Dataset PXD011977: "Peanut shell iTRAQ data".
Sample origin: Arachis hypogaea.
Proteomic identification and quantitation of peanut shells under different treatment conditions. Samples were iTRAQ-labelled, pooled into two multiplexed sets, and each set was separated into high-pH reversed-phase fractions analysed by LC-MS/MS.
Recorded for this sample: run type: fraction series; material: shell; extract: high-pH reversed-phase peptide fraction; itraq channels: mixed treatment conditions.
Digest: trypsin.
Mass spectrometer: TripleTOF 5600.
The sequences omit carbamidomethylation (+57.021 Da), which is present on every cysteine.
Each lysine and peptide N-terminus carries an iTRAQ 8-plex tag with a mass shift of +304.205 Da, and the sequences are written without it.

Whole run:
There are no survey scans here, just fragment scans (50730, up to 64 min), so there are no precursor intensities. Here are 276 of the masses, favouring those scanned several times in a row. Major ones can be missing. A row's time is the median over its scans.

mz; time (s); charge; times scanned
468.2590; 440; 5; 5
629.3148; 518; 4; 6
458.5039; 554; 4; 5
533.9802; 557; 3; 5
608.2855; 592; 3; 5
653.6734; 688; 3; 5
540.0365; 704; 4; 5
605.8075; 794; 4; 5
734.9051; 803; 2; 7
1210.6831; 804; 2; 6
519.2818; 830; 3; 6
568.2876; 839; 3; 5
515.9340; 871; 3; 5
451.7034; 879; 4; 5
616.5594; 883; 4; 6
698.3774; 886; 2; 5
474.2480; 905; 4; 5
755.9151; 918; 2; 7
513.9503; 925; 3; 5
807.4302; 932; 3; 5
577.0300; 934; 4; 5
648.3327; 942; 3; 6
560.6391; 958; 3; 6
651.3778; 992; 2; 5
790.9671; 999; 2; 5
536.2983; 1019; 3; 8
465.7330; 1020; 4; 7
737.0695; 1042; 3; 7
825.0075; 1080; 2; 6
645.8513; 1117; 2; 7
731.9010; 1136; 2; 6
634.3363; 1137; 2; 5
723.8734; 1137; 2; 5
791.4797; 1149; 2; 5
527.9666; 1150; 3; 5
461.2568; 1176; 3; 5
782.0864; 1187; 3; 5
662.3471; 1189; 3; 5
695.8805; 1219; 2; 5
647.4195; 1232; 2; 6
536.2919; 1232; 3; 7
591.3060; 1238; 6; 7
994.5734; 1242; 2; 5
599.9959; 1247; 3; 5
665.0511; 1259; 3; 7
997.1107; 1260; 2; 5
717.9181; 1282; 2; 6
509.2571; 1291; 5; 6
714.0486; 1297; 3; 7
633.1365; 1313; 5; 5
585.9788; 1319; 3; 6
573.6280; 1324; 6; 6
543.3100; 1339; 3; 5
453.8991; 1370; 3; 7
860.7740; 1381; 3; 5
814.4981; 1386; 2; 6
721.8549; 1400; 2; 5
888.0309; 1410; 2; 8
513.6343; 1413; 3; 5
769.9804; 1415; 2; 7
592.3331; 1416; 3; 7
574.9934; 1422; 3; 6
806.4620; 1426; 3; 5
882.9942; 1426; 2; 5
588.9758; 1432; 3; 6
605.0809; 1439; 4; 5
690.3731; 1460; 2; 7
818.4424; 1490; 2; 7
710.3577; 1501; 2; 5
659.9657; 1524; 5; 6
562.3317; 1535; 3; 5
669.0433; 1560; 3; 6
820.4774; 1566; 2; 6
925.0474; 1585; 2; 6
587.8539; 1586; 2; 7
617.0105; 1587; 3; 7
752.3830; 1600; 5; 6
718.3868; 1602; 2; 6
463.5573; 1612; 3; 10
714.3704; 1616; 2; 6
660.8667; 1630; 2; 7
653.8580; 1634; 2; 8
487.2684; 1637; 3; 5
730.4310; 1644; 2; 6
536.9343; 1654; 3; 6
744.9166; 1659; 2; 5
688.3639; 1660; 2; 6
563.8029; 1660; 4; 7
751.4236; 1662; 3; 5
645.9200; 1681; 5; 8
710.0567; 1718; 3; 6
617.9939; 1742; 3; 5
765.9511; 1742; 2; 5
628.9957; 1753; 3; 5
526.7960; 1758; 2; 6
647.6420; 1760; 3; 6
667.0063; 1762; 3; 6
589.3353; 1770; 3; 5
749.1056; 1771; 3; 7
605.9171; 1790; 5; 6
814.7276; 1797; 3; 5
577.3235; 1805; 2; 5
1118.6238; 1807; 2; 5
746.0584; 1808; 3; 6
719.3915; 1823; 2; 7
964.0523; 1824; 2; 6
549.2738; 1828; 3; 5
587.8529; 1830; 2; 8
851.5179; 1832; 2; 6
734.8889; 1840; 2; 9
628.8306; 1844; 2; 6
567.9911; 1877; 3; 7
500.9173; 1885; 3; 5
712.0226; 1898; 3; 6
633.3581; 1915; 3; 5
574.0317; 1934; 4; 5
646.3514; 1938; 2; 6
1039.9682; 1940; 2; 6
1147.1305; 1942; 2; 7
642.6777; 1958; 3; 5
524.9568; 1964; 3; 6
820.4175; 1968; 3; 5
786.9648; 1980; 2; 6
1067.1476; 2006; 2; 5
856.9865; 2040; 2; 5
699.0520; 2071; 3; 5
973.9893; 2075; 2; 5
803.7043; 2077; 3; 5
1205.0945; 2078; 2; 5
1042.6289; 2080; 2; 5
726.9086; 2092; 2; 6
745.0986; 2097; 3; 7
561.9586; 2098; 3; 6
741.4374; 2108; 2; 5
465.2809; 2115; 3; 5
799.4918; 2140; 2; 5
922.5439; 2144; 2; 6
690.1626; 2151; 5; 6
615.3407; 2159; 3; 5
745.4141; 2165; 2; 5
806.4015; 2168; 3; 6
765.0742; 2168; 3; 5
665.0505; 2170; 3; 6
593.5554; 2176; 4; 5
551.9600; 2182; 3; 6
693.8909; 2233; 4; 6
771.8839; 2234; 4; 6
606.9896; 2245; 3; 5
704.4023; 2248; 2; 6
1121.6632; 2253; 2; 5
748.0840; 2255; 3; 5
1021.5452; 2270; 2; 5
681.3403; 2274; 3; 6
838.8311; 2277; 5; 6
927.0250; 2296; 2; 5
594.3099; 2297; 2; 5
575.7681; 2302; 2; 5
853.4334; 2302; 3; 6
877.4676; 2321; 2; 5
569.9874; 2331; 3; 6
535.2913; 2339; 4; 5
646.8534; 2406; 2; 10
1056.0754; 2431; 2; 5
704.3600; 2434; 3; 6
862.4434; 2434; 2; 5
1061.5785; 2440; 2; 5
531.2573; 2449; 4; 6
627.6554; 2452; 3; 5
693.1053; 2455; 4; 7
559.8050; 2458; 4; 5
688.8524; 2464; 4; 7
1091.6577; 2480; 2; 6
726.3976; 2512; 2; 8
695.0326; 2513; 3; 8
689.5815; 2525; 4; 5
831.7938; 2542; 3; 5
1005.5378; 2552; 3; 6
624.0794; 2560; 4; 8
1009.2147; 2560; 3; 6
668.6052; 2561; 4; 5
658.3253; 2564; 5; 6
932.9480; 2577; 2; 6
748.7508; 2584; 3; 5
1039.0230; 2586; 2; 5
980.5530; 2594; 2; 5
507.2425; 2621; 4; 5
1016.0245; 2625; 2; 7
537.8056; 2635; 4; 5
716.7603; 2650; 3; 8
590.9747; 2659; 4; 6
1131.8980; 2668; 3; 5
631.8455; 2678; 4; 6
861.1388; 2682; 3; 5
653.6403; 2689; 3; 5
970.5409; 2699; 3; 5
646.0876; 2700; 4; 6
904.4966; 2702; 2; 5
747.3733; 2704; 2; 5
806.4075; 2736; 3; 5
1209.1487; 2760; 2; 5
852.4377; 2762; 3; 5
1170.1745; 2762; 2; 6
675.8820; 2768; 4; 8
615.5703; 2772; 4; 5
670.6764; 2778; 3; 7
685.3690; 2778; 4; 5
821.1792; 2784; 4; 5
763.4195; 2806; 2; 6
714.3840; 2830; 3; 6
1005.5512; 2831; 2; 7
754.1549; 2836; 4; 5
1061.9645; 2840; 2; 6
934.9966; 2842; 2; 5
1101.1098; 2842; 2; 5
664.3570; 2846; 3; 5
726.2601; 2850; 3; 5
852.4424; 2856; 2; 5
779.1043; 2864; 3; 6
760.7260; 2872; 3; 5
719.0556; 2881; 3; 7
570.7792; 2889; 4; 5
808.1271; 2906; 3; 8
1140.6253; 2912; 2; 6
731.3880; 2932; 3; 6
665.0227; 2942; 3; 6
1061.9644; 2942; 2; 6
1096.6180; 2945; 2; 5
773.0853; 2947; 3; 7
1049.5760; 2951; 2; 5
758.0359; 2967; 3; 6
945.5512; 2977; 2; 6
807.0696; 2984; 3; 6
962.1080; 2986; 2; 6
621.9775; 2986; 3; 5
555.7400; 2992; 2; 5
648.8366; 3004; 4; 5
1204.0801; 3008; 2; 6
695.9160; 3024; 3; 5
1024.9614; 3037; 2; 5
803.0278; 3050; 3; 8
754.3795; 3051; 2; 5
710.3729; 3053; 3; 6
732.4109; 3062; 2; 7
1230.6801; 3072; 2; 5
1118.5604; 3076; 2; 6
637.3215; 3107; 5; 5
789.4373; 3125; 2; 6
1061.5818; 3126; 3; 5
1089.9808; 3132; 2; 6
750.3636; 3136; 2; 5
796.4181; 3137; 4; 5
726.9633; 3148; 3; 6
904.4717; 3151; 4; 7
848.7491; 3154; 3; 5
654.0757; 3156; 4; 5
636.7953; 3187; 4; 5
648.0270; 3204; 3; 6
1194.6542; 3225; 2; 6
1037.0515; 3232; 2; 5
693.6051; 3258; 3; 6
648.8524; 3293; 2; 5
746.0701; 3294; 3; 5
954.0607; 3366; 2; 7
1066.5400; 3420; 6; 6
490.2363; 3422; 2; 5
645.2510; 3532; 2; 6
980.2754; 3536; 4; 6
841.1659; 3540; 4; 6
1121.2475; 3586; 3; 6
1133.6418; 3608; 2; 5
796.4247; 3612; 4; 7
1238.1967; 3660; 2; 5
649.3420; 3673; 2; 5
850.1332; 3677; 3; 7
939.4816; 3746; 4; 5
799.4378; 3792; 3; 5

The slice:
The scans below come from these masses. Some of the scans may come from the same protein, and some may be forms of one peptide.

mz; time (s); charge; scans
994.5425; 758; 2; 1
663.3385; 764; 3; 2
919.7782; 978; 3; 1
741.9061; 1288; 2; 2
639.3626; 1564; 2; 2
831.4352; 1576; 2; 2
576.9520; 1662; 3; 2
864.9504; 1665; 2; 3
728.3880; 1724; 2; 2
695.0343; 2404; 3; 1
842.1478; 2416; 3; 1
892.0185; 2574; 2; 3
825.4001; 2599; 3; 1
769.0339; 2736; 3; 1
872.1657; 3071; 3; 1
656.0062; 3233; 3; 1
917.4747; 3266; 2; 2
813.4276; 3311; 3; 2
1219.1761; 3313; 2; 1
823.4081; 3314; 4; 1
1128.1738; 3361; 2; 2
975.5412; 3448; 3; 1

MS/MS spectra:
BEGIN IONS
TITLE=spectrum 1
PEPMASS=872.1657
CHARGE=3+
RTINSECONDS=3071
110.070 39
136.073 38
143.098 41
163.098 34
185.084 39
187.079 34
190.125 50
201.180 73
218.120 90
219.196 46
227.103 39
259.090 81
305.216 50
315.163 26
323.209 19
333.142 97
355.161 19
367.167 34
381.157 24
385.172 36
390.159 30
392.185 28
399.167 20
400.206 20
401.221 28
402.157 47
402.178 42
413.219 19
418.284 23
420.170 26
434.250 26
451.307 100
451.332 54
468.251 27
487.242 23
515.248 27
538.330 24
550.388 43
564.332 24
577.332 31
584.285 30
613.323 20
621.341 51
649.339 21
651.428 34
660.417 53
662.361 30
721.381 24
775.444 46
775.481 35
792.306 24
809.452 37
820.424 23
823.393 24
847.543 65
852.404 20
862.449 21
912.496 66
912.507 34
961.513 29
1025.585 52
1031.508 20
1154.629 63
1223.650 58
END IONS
Peak identities: imm. H = 110.070 | b1 = 434.250 | y1 = 451.307 | y2 = 550.388 | b8^2+ = 621.341 | y3 = 651.428 | b3 = 660.417 | b4 = 775.444 | y5 = 847.543 | b5 = 912.507 | b6 = 1025.585 | b7 = 1154.629 | b8-H2O = 1223.650
What it could be:
1. ELLDHLESVLANEPVTVK	99%
Source protein: alpha,alpha-trehalose-phosphate synthase (UDP-forming) (Ahy_A03g010784, A0A445DNG9)

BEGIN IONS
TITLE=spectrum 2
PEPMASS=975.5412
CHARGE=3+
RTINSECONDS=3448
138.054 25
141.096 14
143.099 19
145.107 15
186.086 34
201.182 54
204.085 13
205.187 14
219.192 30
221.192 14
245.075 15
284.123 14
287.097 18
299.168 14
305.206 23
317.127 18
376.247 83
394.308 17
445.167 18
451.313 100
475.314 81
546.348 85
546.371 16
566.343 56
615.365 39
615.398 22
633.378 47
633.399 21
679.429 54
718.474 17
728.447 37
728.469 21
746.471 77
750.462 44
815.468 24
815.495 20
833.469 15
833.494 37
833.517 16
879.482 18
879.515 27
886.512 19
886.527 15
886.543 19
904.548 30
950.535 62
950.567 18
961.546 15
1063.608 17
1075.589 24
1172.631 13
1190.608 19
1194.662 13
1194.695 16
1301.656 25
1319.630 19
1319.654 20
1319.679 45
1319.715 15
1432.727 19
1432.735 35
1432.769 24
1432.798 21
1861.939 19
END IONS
Peak identities: int. GQ = 186.086 | int. DE = 245.075 | int. GND = 287.097 | int. IGQ = 299.168 | int. GQM = 317.127 | b1 = 376.247 | y1 = 451.313 | b2 = 475.314 | b3 = 546.348 | y2 = 566.343 | b4-H2O = 615.365 | b4 = 633.378 | y3 = 679.429 | a5 = 718.474 | b5-H2O = 728.469 | b5 = 746.471 | y4 = 750.462 | b6-H2O = 815.495 | b6 = 833.494 | y5 = 879.515 | b7-H2O = 886.527 | b7 = 904.548 | y6 = 950.535 | b8 = 961.546 | y7 = 1063.608 | b9 = 1075.589 | b10-H2O = 1172.631 | b10 = 1190.608 | y8 = 1194.662 | b11-H2O = 1301.656 | b11 = 1319.679 | b12 = 1432.769 | b16 = 1861.939
What it could be:
1. AVASISAGNDELIGQMIAEAIDK	99%
Source protein: RuBisCO large subunit-binding protein subunit alpha (Ahy_A03g016918, A0A445E4X3)

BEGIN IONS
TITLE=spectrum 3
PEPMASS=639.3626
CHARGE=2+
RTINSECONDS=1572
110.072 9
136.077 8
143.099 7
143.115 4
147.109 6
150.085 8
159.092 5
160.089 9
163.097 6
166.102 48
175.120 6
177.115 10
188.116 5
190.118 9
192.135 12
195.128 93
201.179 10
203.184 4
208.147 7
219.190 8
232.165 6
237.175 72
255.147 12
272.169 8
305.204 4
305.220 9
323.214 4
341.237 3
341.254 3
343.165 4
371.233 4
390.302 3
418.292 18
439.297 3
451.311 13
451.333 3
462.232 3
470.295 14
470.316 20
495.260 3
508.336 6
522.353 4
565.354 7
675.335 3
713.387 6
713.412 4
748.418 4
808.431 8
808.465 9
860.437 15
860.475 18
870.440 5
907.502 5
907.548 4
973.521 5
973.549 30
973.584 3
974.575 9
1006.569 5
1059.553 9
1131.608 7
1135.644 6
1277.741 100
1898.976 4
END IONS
Peak identities: y1 = 175.120 | y2-NH3 = 255.147 | y2 = 272.169 | y3 = 371.233 | a1 = 390.302 | b1 = 418.292 | y4 = 470.316 | b2 = 565.354 | y7 = 713.387 | b5 = 808.465 | y8 = 860.475 | b6 = 907.502 | b7 = 1006.569 | parent = 1277.741
What it could be:
1. IFAGDVVPR	90%
Source protein: CBBY-like protein (Ahy_A03g014005, A0A445DWP8)

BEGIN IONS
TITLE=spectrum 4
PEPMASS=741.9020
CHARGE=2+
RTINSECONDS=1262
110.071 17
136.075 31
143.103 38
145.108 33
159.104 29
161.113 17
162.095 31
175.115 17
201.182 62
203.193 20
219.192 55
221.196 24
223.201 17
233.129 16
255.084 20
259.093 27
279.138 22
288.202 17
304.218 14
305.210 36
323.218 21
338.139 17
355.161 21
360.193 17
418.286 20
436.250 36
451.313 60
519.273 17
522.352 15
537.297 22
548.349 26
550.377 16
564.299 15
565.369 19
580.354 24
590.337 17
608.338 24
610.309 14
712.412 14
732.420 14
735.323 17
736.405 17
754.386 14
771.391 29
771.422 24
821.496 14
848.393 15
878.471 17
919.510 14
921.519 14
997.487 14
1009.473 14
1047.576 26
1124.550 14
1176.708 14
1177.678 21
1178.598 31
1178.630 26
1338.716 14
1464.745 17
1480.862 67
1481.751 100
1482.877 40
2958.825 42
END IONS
Peak identities: imm. Y = 136.075 | intact tag = 305.210 | b1 = 436.250 | y1 = 451.313 | b2 = 537.297 | y2 = 565.369 | a3 = 580.354 | b3-H2O = 590.337 | b3 = 608.338 | y3 = 712.412 | b4 = 771.391 | y6 = 1047.576
What it could be:
1. MTAYFNK	99%
Source protein: CBBY-like protein (Ahy_A03g014005, A0A445DWP8)

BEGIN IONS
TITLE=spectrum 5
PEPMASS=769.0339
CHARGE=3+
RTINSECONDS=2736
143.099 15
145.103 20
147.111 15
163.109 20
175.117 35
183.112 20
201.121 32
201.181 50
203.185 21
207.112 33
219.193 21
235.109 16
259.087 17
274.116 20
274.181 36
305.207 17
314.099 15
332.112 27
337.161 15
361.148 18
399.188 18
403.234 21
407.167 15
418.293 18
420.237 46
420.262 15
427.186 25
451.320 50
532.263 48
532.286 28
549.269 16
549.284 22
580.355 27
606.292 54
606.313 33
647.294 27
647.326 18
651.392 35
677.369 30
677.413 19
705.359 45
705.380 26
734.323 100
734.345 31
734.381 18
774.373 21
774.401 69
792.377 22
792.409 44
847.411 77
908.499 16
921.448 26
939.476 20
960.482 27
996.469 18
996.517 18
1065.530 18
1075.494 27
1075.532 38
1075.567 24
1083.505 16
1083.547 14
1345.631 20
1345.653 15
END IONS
Peak identities: y1 = 175.117 | int. SF-CO = 207.112 | int. SF = 235.109 | int. SDE-H2O = 314.099 | int. SDE = 332.112 | y3 = 403.234 | b1 = 420.237 | y4 = 532.263 | b2 = 549.284 | b3 = 606.313 | y5 = 647.294 | b4 = 705.380 | y6 = 734.323 | b5-H2O = 774.401 | y14-NH3^2+ = 792.377 | b5 = 792.409 | y7 = 847.411 | b6-H2O = 921.448 | b6 = 939.476 | y8 = 960.482 | b8-H2O = 1065.530 | y9 = 1075.532 | b8 = 1083.547 | b10 = 1345.631
What it could be:
1. DEGVSFGSFDILSDEEVR	99%
Source protein: Thioredoxin domain-containing protein (Ahy_B03g063225, A0A444ZWJ4)

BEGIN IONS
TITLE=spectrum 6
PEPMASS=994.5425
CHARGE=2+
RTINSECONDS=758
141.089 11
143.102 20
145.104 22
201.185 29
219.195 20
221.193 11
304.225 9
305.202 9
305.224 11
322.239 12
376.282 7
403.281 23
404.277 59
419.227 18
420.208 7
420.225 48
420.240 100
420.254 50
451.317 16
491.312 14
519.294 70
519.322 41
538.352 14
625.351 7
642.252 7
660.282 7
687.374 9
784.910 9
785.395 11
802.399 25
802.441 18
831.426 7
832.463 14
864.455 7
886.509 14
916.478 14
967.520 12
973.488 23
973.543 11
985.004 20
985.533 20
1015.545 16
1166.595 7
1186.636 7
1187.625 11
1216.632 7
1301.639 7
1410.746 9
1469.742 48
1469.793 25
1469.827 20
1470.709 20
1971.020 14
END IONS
Peak identities: b1 = 420.240 | y1 = 451.317 | a2 = 491.312 | y2 = 538.352 | y13^2+ = 784.910 | y6 = 886.509 | b6 = 916.478 | y7 = 973.543 | parent-H2O^2+ = 985.533 | b7 = 1015.545 | y9 = 1186.636 | b10 = 1216.632 | y10 = 1301.639 | y12 = 1469.742
What it could be:
1. DVPADNVSGGFSSK	99%
Source protein: non-specific serine/threonine protein kinase (Ahy_A01g000270, A0A445EK21)

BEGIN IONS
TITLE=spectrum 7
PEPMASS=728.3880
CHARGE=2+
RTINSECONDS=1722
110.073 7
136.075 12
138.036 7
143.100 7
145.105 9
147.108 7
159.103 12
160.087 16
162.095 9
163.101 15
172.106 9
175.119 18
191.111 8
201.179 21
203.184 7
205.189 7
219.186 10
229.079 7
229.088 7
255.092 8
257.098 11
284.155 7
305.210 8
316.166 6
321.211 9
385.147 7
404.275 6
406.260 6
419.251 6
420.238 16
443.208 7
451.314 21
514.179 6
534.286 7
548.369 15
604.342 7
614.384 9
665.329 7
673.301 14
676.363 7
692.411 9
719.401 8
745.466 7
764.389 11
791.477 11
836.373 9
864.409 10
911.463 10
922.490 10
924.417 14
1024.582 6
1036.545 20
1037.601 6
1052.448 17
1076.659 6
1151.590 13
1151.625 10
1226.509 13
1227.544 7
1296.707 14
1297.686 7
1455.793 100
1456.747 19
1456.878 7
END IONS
Peak identities: y1 = 175.119 | y3-NH3 = 316.166 | b1 = 420.238 | b2 = 534.286 | b3 = 665.329 | y6 = 692.411 | parent-H2O^2+ = 719.401 | b4 = 764.389 | y7 = 791.477 | b5 = 911.463 | y9 = 1036.545 | parent = 1455.793
What it could be:
1. DNMVFLVSAR	99%
Source protein: alpha,alpha-trehalose-phosphate synthase (UDP-forming) (Ahy_A03g010784, A0A445DNG9)

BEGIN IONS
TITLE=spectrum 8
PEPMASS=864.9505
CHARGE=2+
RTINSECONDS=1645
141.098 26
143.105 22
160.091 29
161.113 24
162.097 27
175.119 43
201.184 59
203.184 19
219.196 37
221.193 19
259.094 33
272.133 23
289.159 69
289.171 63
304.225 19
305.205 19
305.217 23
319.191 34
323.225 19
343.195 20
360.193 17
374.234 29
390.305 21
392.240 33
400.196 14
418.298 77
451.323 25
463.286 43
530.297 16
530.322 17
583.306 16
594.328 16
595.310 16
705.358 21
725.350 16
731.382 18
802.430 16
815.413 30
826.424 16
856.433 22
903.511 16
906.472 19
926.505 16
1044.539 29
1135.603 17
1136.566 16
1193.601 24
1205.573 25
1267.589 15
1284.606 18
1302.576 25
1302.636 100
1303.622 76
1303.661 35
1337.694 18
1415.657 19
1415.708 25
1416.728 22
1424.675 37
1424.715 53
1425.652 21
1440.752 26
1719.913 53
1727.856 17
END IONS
Peak identities: y1 = 175.119 | y2-NH3 = 272.133 | y2 = 289.159 | b1 = 392.240 | b2 = 463.286 | b3 = 594.328 | b4 = 725.350 | y7 = 802.430 | b5 = 826.424 | parent-NH3^2+ = 856.433 | b11 = 1440.752
What it could be:
1. SAMMTTATILDNR	99%
Source protein: Subtilisin-like protease SBT1.6 (Ahy_A03g016429, A0A445E371)

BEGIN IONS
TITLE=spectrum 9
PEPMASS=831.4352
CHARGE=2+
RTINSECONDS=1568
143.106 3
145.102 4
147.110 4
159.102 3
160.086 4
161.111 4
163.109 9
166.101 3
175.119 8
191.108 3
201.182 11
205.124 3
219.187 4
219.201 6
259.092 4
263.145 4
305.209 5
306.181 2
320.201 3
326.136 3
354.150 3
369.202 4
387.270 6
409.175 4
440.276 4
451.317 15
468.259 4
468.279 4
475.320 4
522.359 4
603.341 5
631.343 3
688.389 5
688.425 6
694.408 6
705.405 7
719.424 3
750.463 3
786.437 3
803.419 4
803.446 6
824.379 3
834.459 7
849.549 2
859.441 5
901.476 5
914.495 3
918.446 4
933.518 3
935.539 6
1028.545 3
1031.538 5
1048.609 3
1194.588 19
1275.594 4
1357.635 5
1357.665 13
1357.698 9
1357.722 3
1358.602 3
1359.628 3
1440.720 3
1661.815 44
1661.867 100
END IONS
Peak identities: y1 = 175.119 | intact tag = 305.209 | y3 = 387.270 | a1 = 440.276 | b1 = 468.279 | a2 = 603.341 | b2 = 631.343 | y6 = 688.389 | y7 = 803.419 | b4 = 859.441 | y8 = 918.446 | y9 = 1031.538 | y10 = 1194.588 | b8 = 1275.594 | parent = 1661.867
What it could be:
1. YYLDDTAEIVR	99%
Source protein: alpha,alpha-trehalose-phosphate synthase (UDP-forming) (Ahy_A03g010784, A0A445DNG9)

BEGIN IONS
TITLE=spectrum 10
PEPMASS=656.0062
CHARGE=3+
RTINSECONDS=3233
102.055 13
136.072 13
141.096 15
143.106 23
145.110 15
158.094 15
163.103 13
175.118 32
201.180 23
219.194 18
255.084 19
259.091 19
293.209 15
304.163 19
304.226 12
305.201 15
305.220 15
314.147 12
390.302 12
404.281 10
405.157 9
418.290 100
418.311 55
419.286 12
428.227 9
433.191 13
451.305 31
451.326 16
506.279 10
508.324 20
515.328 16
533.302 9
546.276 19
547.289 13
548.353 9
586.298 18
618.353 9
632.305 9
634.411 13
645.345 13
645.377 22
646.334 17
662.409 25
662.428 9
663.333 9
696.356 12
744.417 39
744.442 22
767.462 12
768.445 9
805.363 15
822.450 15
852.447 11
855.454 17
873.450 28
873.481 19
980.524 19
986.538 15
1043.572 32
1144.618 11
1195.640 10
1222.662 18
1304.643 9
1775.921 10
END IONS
Peak identities: imm. E = 102.055 | y1-NH3 = 158.094 | y1 = 175.118 | y2 = 304.163 | a1 = 390.302 | int. PFC = 405.157 | b1 = 418.290 | y7-H2O^2+ = 428.227 | a3 = 634.411 | y5 = 645.345 | b3 = 662.409 | y6 = 744.417 | b4 = 822.450 | y7-H2O = 855.454 | y7 = 873.481 | b6 = 980.524 | y8 = 986.538 | y9 = 1043.572 | y10 = 1144.618 | b8 = 1222.662 | y11 = 1304.643
What it could be:
1. LPFCTGLEVVLEER	99%
Source protein: DUF8204 domain-containing protein (Ahy_B03g068041, A0A445A8P8)

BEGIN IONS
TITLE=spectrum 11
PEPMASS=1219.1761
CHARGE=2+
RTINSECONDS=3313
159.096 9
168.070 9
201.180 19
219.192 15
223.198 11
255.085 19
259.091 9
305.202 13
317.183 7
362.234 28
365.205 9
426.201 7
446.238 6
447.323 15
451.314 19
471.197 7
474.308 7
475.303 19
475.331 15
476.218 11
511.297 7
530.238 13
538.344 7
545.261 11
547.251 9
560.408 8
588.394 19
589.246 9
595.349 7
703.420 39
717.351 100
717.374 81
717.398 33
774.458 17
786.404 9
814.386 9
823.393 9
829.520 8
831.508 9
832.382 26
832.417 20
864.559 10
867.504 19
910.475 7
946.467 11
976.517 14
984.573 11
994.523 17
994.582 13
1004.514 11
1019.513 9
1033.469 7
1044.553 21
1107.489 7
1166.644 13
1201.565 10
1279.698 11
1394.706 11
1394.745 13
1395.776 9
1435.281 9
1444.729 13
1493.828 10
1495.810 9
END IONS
Peak identities: b1 = 362.234 | a2 = 447.323 | y3 = 476.218 | y4-NH3 = 530.238 | y4 = 547.251 | a3 = 560.408 | b3 = 588.394 | b4 = 703.420 | y6 = 717.374 | b5 = 774.458 | y7-NH3 = 814.386 | y15^2+ = 832.417 | b7-H2O = 976.517 | b7 = 994.523 | b9 = 1166.644 | b10 = 1279.698 | b11 = 1394.745 | b12 = 1493.828
What it could be:
1. GLIDAGYTAIDVLNGIAWDR	99%
Source protein: non-specific serine/threonine protein kinase (Ahy_B05g073906, A0A444YXD0)

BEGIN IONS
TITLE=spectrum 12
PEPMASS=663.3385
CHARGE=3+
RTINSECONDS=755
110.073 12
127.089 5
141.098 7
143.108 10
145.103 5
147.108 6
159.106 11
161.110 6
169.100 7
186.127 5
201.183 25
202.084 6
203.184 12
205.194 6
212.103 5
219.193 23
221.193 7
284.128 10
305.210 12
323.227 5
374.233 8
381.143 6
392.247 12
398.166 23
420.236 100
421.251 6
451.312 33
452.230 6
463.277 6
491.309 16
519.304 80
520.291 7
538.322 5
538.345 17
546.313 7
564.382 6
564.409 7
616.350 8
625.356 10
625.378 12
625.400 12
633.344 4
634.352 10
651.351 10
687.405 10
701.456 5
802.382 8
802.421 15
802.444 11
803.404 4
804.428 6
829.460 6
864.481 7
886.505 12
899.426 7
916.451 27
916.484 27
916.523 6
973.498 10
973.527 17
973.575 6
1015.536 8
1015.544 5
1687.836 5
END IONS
Same neutral mass as scan 6, in a different charge state and at about the same time. The peaks in common include scan 6's b1, b6, b7, y1, y2, y6 and y7.
Peak identities: intact tag = 305.210 | a1 = 392.247 | int. PADN = 398.166 | b1 = 420.236 | y1 = 451.312 | a2 = 491.309 | b2 = 519.304 | y2 = 538.345 | b3 = 616.350 | y3 = 625.378 | b4 = 687.405 | b5 = 802.421 | y5 = 829.460 | y6 = 886.505 | b6-NH3 = 899.426 | b6 = 916.484 | y7 = 973.527 | b7 = 1015.536
What it could be:
1. DVPADNVSGGFSSK	99%
Source protein: non-specific serine/threonine protein kinase (Ahy_A01g000270, A0A445EK21)

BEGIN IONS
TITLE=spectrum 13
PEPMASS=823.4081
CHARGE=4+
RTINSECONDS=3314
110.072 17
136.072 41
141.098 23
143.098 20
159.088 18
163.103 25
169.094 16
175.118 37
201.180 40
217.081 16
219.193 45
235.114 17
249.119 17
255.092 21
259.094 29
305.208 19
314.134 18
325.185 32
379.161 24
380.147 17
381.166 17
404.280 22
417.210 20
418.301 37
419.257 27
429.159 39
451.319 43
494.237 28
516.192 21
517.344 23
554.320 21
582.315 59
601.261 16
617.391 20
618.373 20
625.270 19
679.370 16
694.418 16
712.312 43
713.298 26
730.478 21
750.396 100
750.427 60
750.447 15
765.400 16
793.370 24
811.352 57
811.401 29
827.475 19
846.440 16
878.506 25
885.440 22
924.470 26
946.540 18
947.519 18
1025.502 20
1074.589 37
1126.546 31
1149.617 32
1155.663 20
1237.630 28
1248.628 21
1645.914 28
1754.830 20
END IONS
Peak identities: y1 = 175.118 | int. EPS = 314.134 | int. PVQ = 325.185 | b1 = 419.257 | int. PSED = 429.159 | y4 = 494.237 | int. PSEDS = 516.192 | a2 = 554.320 | b2 = 582.315 | y5 = 625.270 | b3 = 679.370 | y6 = 712.312 | b4 = 750.396 | y7-H2O = 793.370 | y8 = 924.470 | b6 = 946.540 | y9 = 1025.502 | b7 = 1074.589 | y10 = 1126.546 | b8 = 1237.630 | y16 = 1754.830
What it could be:
1. NYPAPVQYAVEPSEDSITTLVSMGFDR	99%
Source protein: UBA domain-containing protein (Ahy_A10g047365, A0A445B2H9)

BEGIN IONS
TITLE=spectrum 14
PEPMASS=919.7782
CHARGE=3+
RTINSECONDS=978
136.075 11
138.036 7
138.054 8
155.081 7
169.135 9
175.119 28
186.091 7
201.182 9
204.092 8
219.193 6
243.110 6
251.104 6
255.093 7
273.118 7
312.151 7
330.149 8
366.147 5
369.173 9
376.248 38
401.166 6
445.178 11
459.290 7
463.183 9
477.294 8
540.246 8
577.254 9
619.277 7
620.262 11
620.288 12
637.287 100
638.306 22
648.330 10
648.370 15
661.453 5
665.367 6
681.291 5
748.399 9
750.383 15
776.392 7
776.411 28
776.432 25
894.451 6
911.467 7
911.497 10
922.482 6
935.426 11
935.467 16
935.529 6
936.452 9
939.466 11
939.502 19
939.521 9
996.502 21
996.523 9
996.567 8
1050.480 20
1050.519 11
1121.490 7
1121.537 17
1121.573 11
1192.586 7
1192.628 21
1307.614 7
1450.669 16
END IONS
Peak identities: imm. Y = 136.075 | int. GP = 155.081 | y1 = 175.119 | int. NQ = 243.110 | int. SY = 251.104 | y2-NH3 = 273.118 | b1 = 376.248 | b2-H2O = 459.290 | int. PSYD = 463.183 | b2 = 477.294 | y4 = 540.246 | y5-H2O = 619.277 | y5-NH3 = 620.262 | y5 = 637.287 | b4 = 648.370 | y6 = 750.383 | b5 = 776.411 | y8 = 935.467 | b6 = 939.466 | b7 = 996.502 | y9 = 1050.480 | y10 = 1121.537 | b9 = 1192.628 | y14 = 1450.669
What it could be:
1. ATGNQYGPVDSGNAAN[Deamidated]GQIPSYDR	95%
Source protein: YTH domain-containing protein (Ahy_A03g011861, A0A445DS24)

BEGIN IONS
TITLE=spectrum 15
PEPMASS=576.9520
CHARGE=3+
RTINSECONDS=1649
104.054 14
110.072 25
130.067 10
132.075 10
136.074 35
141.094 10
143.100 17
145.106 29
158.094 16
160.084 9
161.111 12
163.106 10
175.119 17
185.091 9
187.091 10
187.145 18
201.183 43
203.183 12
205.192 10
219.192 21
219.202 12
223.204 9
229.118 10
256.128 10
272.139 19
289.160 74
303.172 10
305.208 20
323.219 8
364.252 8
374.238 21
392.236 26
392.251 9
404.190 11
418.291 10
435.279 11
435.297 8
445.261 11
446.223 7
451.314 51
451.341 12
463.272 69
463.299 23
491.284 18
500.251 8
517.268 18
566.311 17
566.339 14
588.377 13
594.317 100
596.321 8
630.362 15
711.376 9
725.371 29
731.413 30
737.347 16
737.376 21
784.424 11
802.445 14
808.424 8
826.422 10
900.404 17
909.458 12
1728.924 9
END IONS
The same neutral mass as scan 8, in a different charge state and at about the same time. The peaks in common include that scan's b3, b5, y1, y2 and y7.
Peak identities: imm. M = 104.054 | y1-NH3 = 158.094 | y1 = 175.119 | y2-NH3 = 272.139 | y2 = 289.160 | a1 = 364.252 | b1 = 392.251 | y3 = 404.190 | a2 = 435.279 | y4-NH3 = 500.251 | y4 = 517.268 | b3 = 594.317 | y5 = 630.362 | b4 = 725.371 | y6 = 731.413 | y7-H2O = 784.424 | y7 = 802.445 | b5 = 826.422 | b6-H2O = 909.458
What it could be:
1. SAMMTTATILDNR	99%
Source protein: Subtilisin-like protease SBT1.6 (Ahy_A03g016429, A0A445E371)

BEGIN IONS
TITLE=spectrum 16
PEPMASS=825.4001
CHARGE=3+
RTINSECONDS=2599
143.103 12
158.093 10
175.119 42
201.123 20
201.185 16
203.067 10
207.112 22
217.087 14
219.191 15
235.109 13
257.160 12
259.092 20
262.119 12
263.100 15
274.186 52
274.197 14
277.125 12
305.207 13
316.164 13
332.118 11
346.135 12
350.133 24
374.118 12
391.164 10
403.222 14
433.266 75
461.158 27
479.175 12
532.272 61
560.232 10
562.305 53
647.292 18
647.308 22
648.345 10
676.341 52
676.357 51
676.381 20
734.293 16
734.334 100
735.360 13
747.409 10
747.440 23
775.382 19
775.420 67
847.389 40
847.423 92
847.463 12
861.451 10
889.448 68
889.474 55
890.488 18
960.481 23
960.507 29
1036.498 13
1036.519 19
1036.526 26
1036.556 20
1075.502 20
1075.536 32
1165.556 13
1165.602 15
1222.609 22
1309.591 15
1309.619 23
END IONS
Peak identities: y1-NH3 = 158.093 | y1 = 175.119 | int. LS = 201.123 | int. SD = 203.067 | int. SF-CO = 207.112 | int. SF = 235.109 | y2-NH3 = 257.160 | int. EE = 259.092 | int. NF = 262.119 | int. FD = 263.100 | y2 = 274.186 | int. SFD = 350.133 | int. DEE = 374.118 | int. NFE = 391.164 | y3 = 403.222 | b1 = 433.266 | int. ESFD = 479.175 | y4 = 532.272 | b2 = 562.305 | y5 = 647.292 | b3 = 676.357 | y6 = 734.334 | b4 = 775.420 | y7 = 847.423 | b5 = 889.474 | y8 = 960.507 | b6 = 1036.526 | y9 = 1075.536 | y10 = 1222.609 | y11 = 1309.619
What it could be:
1. QENVNFESFDILSDEEVR	99%
Source protein: Thioredoxin domain-containing protein (Ahy_B03g063225, A0A444ZWJ4)

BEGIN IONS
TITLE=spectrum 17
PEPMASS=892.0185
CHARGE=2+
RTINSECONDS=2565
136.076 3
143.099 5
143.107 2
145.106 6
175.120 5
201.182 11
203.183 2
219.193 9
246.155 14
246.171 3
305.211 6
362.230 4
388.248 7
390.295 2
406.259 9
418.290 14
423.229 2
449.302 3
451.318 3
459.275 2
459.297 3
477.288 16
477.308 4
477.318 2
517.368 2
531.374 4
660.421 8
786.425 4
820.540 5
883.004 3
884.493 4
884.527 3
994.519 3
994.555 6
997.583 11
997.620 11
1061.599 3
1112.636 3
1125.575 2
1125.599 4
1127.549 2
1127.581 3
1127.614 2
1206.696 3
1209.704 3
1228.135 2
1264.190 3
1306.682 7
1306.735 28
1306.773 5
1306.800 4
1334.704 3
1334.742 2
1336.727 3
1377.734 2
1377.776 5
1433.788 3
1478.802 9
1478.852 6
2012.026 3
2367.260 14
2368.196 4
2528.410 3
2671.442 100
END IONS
Peak identities: y1 = 175.120 | y2 = 246.155 | intact tag = 305.211 | b1 = 406.259 | a2 = 449.302 | b2 = 477.288 | b5 = 786.425 | parent-H2O^2+ = 883.004 | y8 = 884.527 | y9 = 997.620 | y10 = 1112.636 | y11 = 1209.704 | y12 = 1306.735 | y13 = 1377.776
What it could be:
1. TAPPDLPSLLLDAR	99%
Source protein: ATP-dependent Clp protease proteolytic subunit (Ahy_B09g100010, A0A444XVG1)
Probable co-eluting peptide: LLEYGNMLVQEQENVKR [z=3] - b3 = 660.421 | b6 = 994.555 | b7 = 1125.599 | y8 = 1334.742

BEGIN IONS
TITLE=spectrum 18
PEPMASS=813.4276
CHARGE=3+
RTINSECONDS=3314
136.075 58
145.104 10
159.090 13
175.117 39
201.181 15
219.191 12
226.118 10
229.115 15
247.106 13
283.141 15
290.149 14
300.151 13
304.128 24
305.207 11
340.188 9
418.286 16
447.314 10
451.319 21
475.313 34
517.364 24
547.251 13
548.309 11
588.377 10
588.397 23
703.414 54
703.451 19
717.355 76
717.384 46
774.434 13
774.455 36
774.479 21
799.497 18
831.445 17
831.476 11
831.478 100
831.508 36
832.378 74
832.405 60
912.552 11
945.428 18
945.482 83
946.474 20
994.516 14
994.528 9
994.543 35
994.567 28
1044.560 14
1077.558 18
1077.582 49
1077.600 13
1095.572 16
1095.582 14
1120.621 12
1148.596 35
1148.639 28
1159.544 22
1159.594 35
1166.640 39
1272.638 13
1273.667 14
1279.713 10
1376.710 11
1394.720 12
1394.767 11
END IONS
Against scan 11, the neutral mass is about 0.92 Da heavier. Shared peaks include scan 11's b3, b4, b5, b7, b9, b10, b11 and y4.
Peak identities: imm. Y = 136.075 | imm. W = 159.090 | y1 = 175.117 | int. ID = 229.115 | y2 = 290.149 | int. IDA = 300.151 | a2 = 447.314 | b2 = 475.313 | y4 = 547.251 | b3 = 588.397 | b4 = 703.414 | y6 = 717.355 | b5 = 774.455 | b6 = 831.478 | y7 = 832.405 | y8 = 945.482 | b7 = 994.543 | y9 = 1044.560 | b8-H2O = 1077.582 | b8 = 1095.582 | b9-H2O = 1148.639 | y10 = 1159.594 | b9 = 1166.640 | y11 = 1272.638 | b10 = 1279.713 | b11-H2O = 1376.710 | b11 = 1394.767
What it could be:
1. GLIDAGYTAIDVLN[Deamidated]GIAWDR	99%
Source protein: non-specific serine/threonine protein kinase (Ahy_B05g073906, A0A444YXD0)

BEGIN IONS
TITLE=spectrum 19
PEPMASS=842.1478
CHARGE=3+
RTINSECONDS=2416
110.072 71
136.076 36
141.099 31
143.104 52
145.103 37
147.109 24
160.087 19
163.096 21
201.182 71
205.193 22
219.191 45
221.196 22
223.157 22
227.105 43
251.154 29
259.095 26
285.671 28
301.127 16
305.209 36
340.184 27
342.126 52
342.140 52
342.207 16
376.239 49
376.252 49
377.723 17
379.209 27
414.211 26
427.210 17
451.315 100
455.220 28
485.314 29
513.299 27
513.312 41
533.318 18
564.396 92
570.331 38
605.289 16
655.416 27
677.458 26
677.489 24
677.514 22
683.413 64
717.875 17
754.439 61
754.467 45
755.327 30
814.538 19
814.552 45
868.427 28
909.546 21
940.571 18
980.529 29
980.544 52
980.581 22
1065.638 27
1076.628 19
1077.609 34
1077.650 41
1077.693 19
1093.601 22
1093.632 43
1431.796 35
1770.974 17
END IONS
Peak identities: imm. H = 110.072 | imm. Y = 136.076 | b3^2+ = 285.671 | intact tag = 305.209 | int. PEI = 340.184 | int. PED = 342.126 | b4^2+ = 342.207 | b1 = 376.252 | b5^2+ = 377.723 | int. HGLA = 379.209 | int. LYH = 414.211 | y1 = 451.315 | a2 = 485.314 | b2 = 513.312 | y2 = 564.396 | b3 = 570.331 | a4 = 655.416 | y3 = 677.489 | b4 = 683.413 | b11^2+ = 717.875 | b5 = 754.439 | int. PEDLYH = 755.327 | y4 = 814.538 | b7 = 980.544 | b8 = 1093.632 | y9 = 1431.796 | y12 = 1770.974
What it could be:
1. AHGLAPEIPEDLYHLIK	99%
Source protein: Small ribosomal subunit protein uS15 N-terminal domain-containing protein (Ahy_A02g005377, A0A445E6K4)

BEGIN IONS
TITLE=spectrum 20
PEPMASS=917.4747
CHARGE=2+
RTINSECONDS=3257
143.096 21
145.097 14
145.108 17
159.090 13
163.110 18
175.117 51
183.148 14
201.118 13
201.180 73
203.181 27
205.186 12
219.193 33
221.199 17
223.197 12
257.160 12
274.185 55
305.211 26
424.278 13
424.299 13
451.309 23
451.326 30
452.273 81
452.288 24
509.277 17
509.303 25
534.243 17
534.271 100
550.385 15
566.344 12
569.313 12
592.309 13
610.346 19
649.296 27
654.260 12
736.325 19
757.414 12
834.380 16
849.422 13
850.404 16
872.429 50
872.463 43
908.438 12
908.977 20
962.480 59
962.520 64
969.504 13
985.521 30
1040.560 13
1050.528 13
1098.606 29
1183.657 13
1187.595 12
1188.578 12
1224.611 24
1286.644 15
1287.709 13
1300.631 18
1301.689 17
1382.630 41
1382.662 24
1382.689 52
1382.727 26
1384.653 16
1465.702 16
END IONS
Peak identities: y1 = 175.117 | y2-NH3 = 257.160 | y2 = 274.185 | intact tag = 305.211 | a1 = 424.278 | b1 = 452.288 | b2 = 509.303 | y4 = 534.271 | b3 = 610.346 | y5 = 649.296 | y6 = 736.325 | b4 = 757.414 | y7 = 849.422 | b5 = 872.429 | y8 = 962.480 | b6 = 985.521 | b7 = 1098.606 | y10 = 1224.611 | y12 = 1382.662
What it could be:
1. FGTFDILSDMEVR	99%
Source protein: Thioredoxin domain-containing protein (Ahy_B03g063225, A0A444ZWJ4)

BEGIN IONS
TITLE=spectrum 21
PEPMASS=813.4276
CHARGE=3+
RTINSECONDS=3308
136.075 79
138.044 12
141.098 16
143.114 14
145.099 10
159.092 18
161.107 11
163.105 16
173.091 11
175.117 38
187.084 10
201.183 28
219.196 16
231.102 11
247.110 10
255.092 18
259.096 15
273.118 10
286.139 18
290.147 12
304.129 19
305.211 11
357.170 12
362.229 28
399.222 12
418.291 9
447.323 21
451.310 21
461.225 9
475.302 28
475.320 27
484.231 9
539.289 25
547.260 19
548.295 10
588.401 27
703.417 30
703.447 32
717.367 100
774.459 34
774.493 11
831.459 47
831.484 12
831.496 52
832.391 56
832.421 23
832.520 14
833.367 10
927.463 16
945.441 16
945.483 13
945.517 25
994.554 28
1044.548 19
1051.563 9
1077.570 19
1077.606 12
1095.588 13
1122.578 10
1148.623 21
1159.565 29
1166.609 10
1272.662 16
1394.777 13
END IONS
Same precursor as scan 18 and at about the same time. Recurring here: that scan's y1, y2, y4, y6, y7, y8, y9 and y11.
Peak identities: imm. Y = 136.075 | imm. W = 159.092 | int. TA = 173.091 | y1 = 175.117 | y2-NH3 = 273.118 | int. LN[Deamidated]G = 286.139 | y2 = 290.147 | intact tag = 305.211 | b1 = 362.229 | int. AIDV = 399.222 | a2 = 447.323 | b2 = 475.320 | y4 = 547.260 | b3 = 588.401 | b4 = 703.417 | y6 = 717.367 | b5 = 774.459 | b6 = 831.484 | y7 = 832.391 | y8-H2O = 927.463 | y8 = 945.483 | b7 = 994.554 | y9 = 1044.548 | b8-H2O = 1077.606 | b8 = 1095.588 | b9-H2O = 1148.623 | y10 = 1159.565 | b9 = 1166.609 | y11 = 1272.662
What it could be:
1. GLIDAGYTAIDVLN[Deamidated]GIAWDR	99%
Source protein: non-specific serine/threonine protein kinase (Ahy_B05g073906, A0A444YXD0)

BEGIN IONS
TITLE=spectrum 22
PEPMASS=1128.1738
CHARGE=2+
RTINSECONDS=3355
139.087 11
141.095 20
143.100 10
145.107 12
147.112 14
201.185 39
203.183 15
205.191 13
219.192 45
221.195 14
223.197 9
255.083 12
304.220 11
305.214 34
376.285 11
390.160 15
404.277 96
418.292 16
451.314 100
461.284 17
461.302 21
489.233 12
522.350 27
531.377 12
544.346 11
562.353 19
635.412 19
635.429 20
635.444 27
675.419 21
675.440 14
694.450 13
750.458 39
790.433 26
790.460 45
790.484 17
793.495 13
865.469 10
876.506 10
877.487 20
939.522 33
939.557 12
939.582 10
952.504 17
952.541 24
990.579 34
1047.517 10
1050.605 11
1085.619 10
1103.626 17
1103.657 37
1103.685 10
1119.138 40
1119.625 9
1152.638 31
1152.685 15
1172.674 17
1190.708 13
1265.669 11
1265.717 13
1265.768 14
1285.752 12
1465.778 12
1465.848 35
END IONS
Peak identities: intact tag = 305.214 | a1 = 376.285 | b1 = 404.277 | y1 = 451.314 | b2 = 461.302 | y2 = 522.350 | b3-H2O = 544.346 | b3 = 562.353 | y3 = 635.444 | b4 = 675.440 | y4 = 750.458 | b5 = 790.460 | b6 = 877.487 | y6 = 952.541 | b7 = 990.579 | b8 = 1103.657 | parent-H2O^2+ = 1119.138 | parent-NH3^2+ = 1119.625 | y8 = 1152.638 | b9-H2O = 1172.674 | b9 = 1190.708 | y9 = 1265.717 | b10-H2O = 1285.752 | y11 = 1465.848
What it could be:
1. VGTLDSLLSLSDDLAK	99%
Source protein: V-type proton ATPase subunit C (Ahy_A06g029519, A0A445CTJ8)

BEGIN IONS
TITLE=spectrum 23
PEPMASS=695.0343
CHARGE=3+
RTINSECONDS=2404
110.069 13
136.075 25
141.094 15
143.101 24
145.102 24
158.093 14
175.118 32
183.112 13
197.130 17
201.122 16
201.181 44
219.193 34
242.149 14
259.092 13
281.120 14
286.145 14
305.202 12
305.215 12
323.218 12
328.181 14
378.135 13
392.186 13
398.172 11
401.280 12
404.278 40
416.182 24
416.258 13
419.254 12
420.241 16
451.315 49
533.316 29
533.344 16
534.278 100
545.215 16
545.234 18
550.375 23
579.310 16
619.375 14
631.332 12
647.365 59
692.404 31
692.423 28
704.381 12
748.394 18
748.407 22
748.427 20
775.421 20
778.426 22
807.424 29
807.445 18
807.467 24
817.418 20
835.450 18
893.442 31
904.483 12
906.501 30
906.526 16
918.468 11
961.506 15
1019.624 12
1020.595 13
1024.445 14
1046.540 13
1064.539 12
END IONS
Peak identities: imm. Y = 136.075 | y1-NH3 = 158.093 | y1 = 175.118 | y2-NH3 = 286.145 | y3 = 416.258 | b1 = 419.254 | b2 = 534.278 | a3 = 619.375 | b3 = 647.365 | y5 = 692.404 | b4 = 748.407 | y13^2+ = 775.421 | y6 = 807.445 | b5-H2O = 817.418 | b5 = 835.450 | y7 = 906.501 | b6-H2O = 918.468 | b7-H2O = 1046.540 | b7 = 1064.539
What it could be:
1. NDLTSTQLVDLYLQR	99%
Source protein: Amidase domain-containing protein (Ahy_A03g016451, A0A445E3H1)

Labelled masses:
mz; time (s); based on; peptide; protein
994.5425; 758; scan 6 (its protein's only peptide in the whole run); DVPADNVSGGFSSK; non-specific serine/threonine protein kinase (A0A445EK21) (rests on one peptide)
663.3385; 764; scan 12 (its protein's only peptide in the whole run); DVPADNVSGGFSSK; non-specific serine/threonine protein kinase (A0A445EK21) (rests on one peptide)
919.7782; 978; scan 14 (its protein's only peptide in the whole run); ATGNQYGPVDSGNAAN[Deamidated]GQIPSYDR; YTH domain-containing protein (A0A445DS24) (rests on one peptide)
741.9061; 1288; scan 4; MTAYFNK; CBBY-like protein (A0A445DWP8)
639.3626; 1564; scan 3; IFAGDVVPR; CBBY-like protein (A0A445DWP8)
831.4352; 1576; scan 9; YYLDDTAEIVR; alpha,alpha-trehalose-phosphate synthase (UDP-forming) (A0A445DNG9)
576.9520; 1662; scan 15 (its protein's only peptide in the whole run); SAMMTTATILDNR; Subtilisin-like protease SBT1.6 (A0A445E371) (rests on one peptide)
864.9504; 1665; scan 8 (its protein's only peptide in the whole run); SAMMTTATILDNR; Subtilisin-like protease SBT1.6 (A0A445E371) (rests on one peptide)
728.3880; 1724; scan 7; DNMVFLVSAR; alpha,alpha-trehalose-phosphate synthase (UDP-forming) (A0A445DNG9)
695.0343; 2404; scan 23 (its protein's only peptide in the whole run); NDLTSTQLVDLYLQR; Amidase domain-containing protein (A0A445E3H1) (rests on one peptide)
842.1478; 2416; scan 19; AHGLAPEIPEDLYHLIK; Small ribosomal subunit protein uS15 N-terminal domain-containing protein (A0A445E6K4)
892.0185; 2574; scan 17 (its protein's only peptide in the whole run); TAPPDLPSLLLDAR; ATP-dependent Clp protease proteolytic subunit (A0A444XVG1) (rests on one peptide)
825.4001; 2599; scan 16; QENVNFESFDILSDEEVR; Thioredoxin domain-containing protein (A0A444ZWJ4)
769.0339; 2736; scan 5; DEGVSFGSFDILSDEEVR; Thioredoxin domain-containing protein (A0A444ZWJ4)
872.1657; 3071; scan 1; ELLDHLESVLANEPVTVK; alpha,alpha-trehalose-phosphate synthase (UDP-forming) (A0A445DNG9)
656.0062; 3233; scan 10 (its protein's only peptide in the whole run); LPFCTGLEVVLEER; DUF8204 domain-containing protein (A0A445A8P8) (rests on one peptide)
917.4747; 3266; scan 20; FGTFDILSDMEVR; Thioredoxin domain-containing protein (A0A444ZWJ4)
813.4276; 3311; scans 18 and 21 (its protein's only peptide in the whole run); GLIDAGYTAIDVLN[Deamidated]GIAWDR; non-specific serine/threonine protein kinase (A0A444YXD0) (rests on one peptide)
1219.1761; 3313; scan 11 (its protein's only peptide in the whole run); GLIDAGYTAIDVLNGIAWDR; non-specific serine/threonine protein kinase (A0A444YXD0) (rests on one peptide)
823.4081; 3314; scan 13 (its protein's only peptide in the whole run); NYPAPVQYAVEPSEDSITTLVSMGFDR; UBA domain-containing protein (A0A445B2H9) (rests on one peptide)
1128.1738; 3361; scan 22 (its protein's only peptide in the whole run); VGTLDSLLSLSDDLAK; V-type proton ATPase subunit C (A0A445CTJ8) (rests on one peptide)
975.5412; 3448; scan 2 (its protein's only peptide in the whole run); AVASISAGNDELIGQMIAEAIDK; RuBisCO large subunit-binding protein subunit alpha (A0A445E4X3) (rests on one peptide)

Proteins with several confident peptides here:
- Scans 1, 7 and 9: 3 peptides of alpha,alpha-trehalose-phosphate synthase (UDP-forming) (Ahy_A03g010784, A0A445DNG9). These scans cover residues 633-642, 731-748 and 829-839 of its 854 residues.
- Scans 3 and 4: 2 peptides of CBBY-like protein (Ahy_A03g014005, A0A445DWP8). These scans cover residues 137-143 and 230-238 of its 326 residues.
- Scans 5, 16 and 20: 3 peptides of Thioredoxin domain-containing protein (Ahy_B03g063225, A0A444ZWJ4). These scans cover residues 200-212, 324-341 and 431-448 of its 491 residues.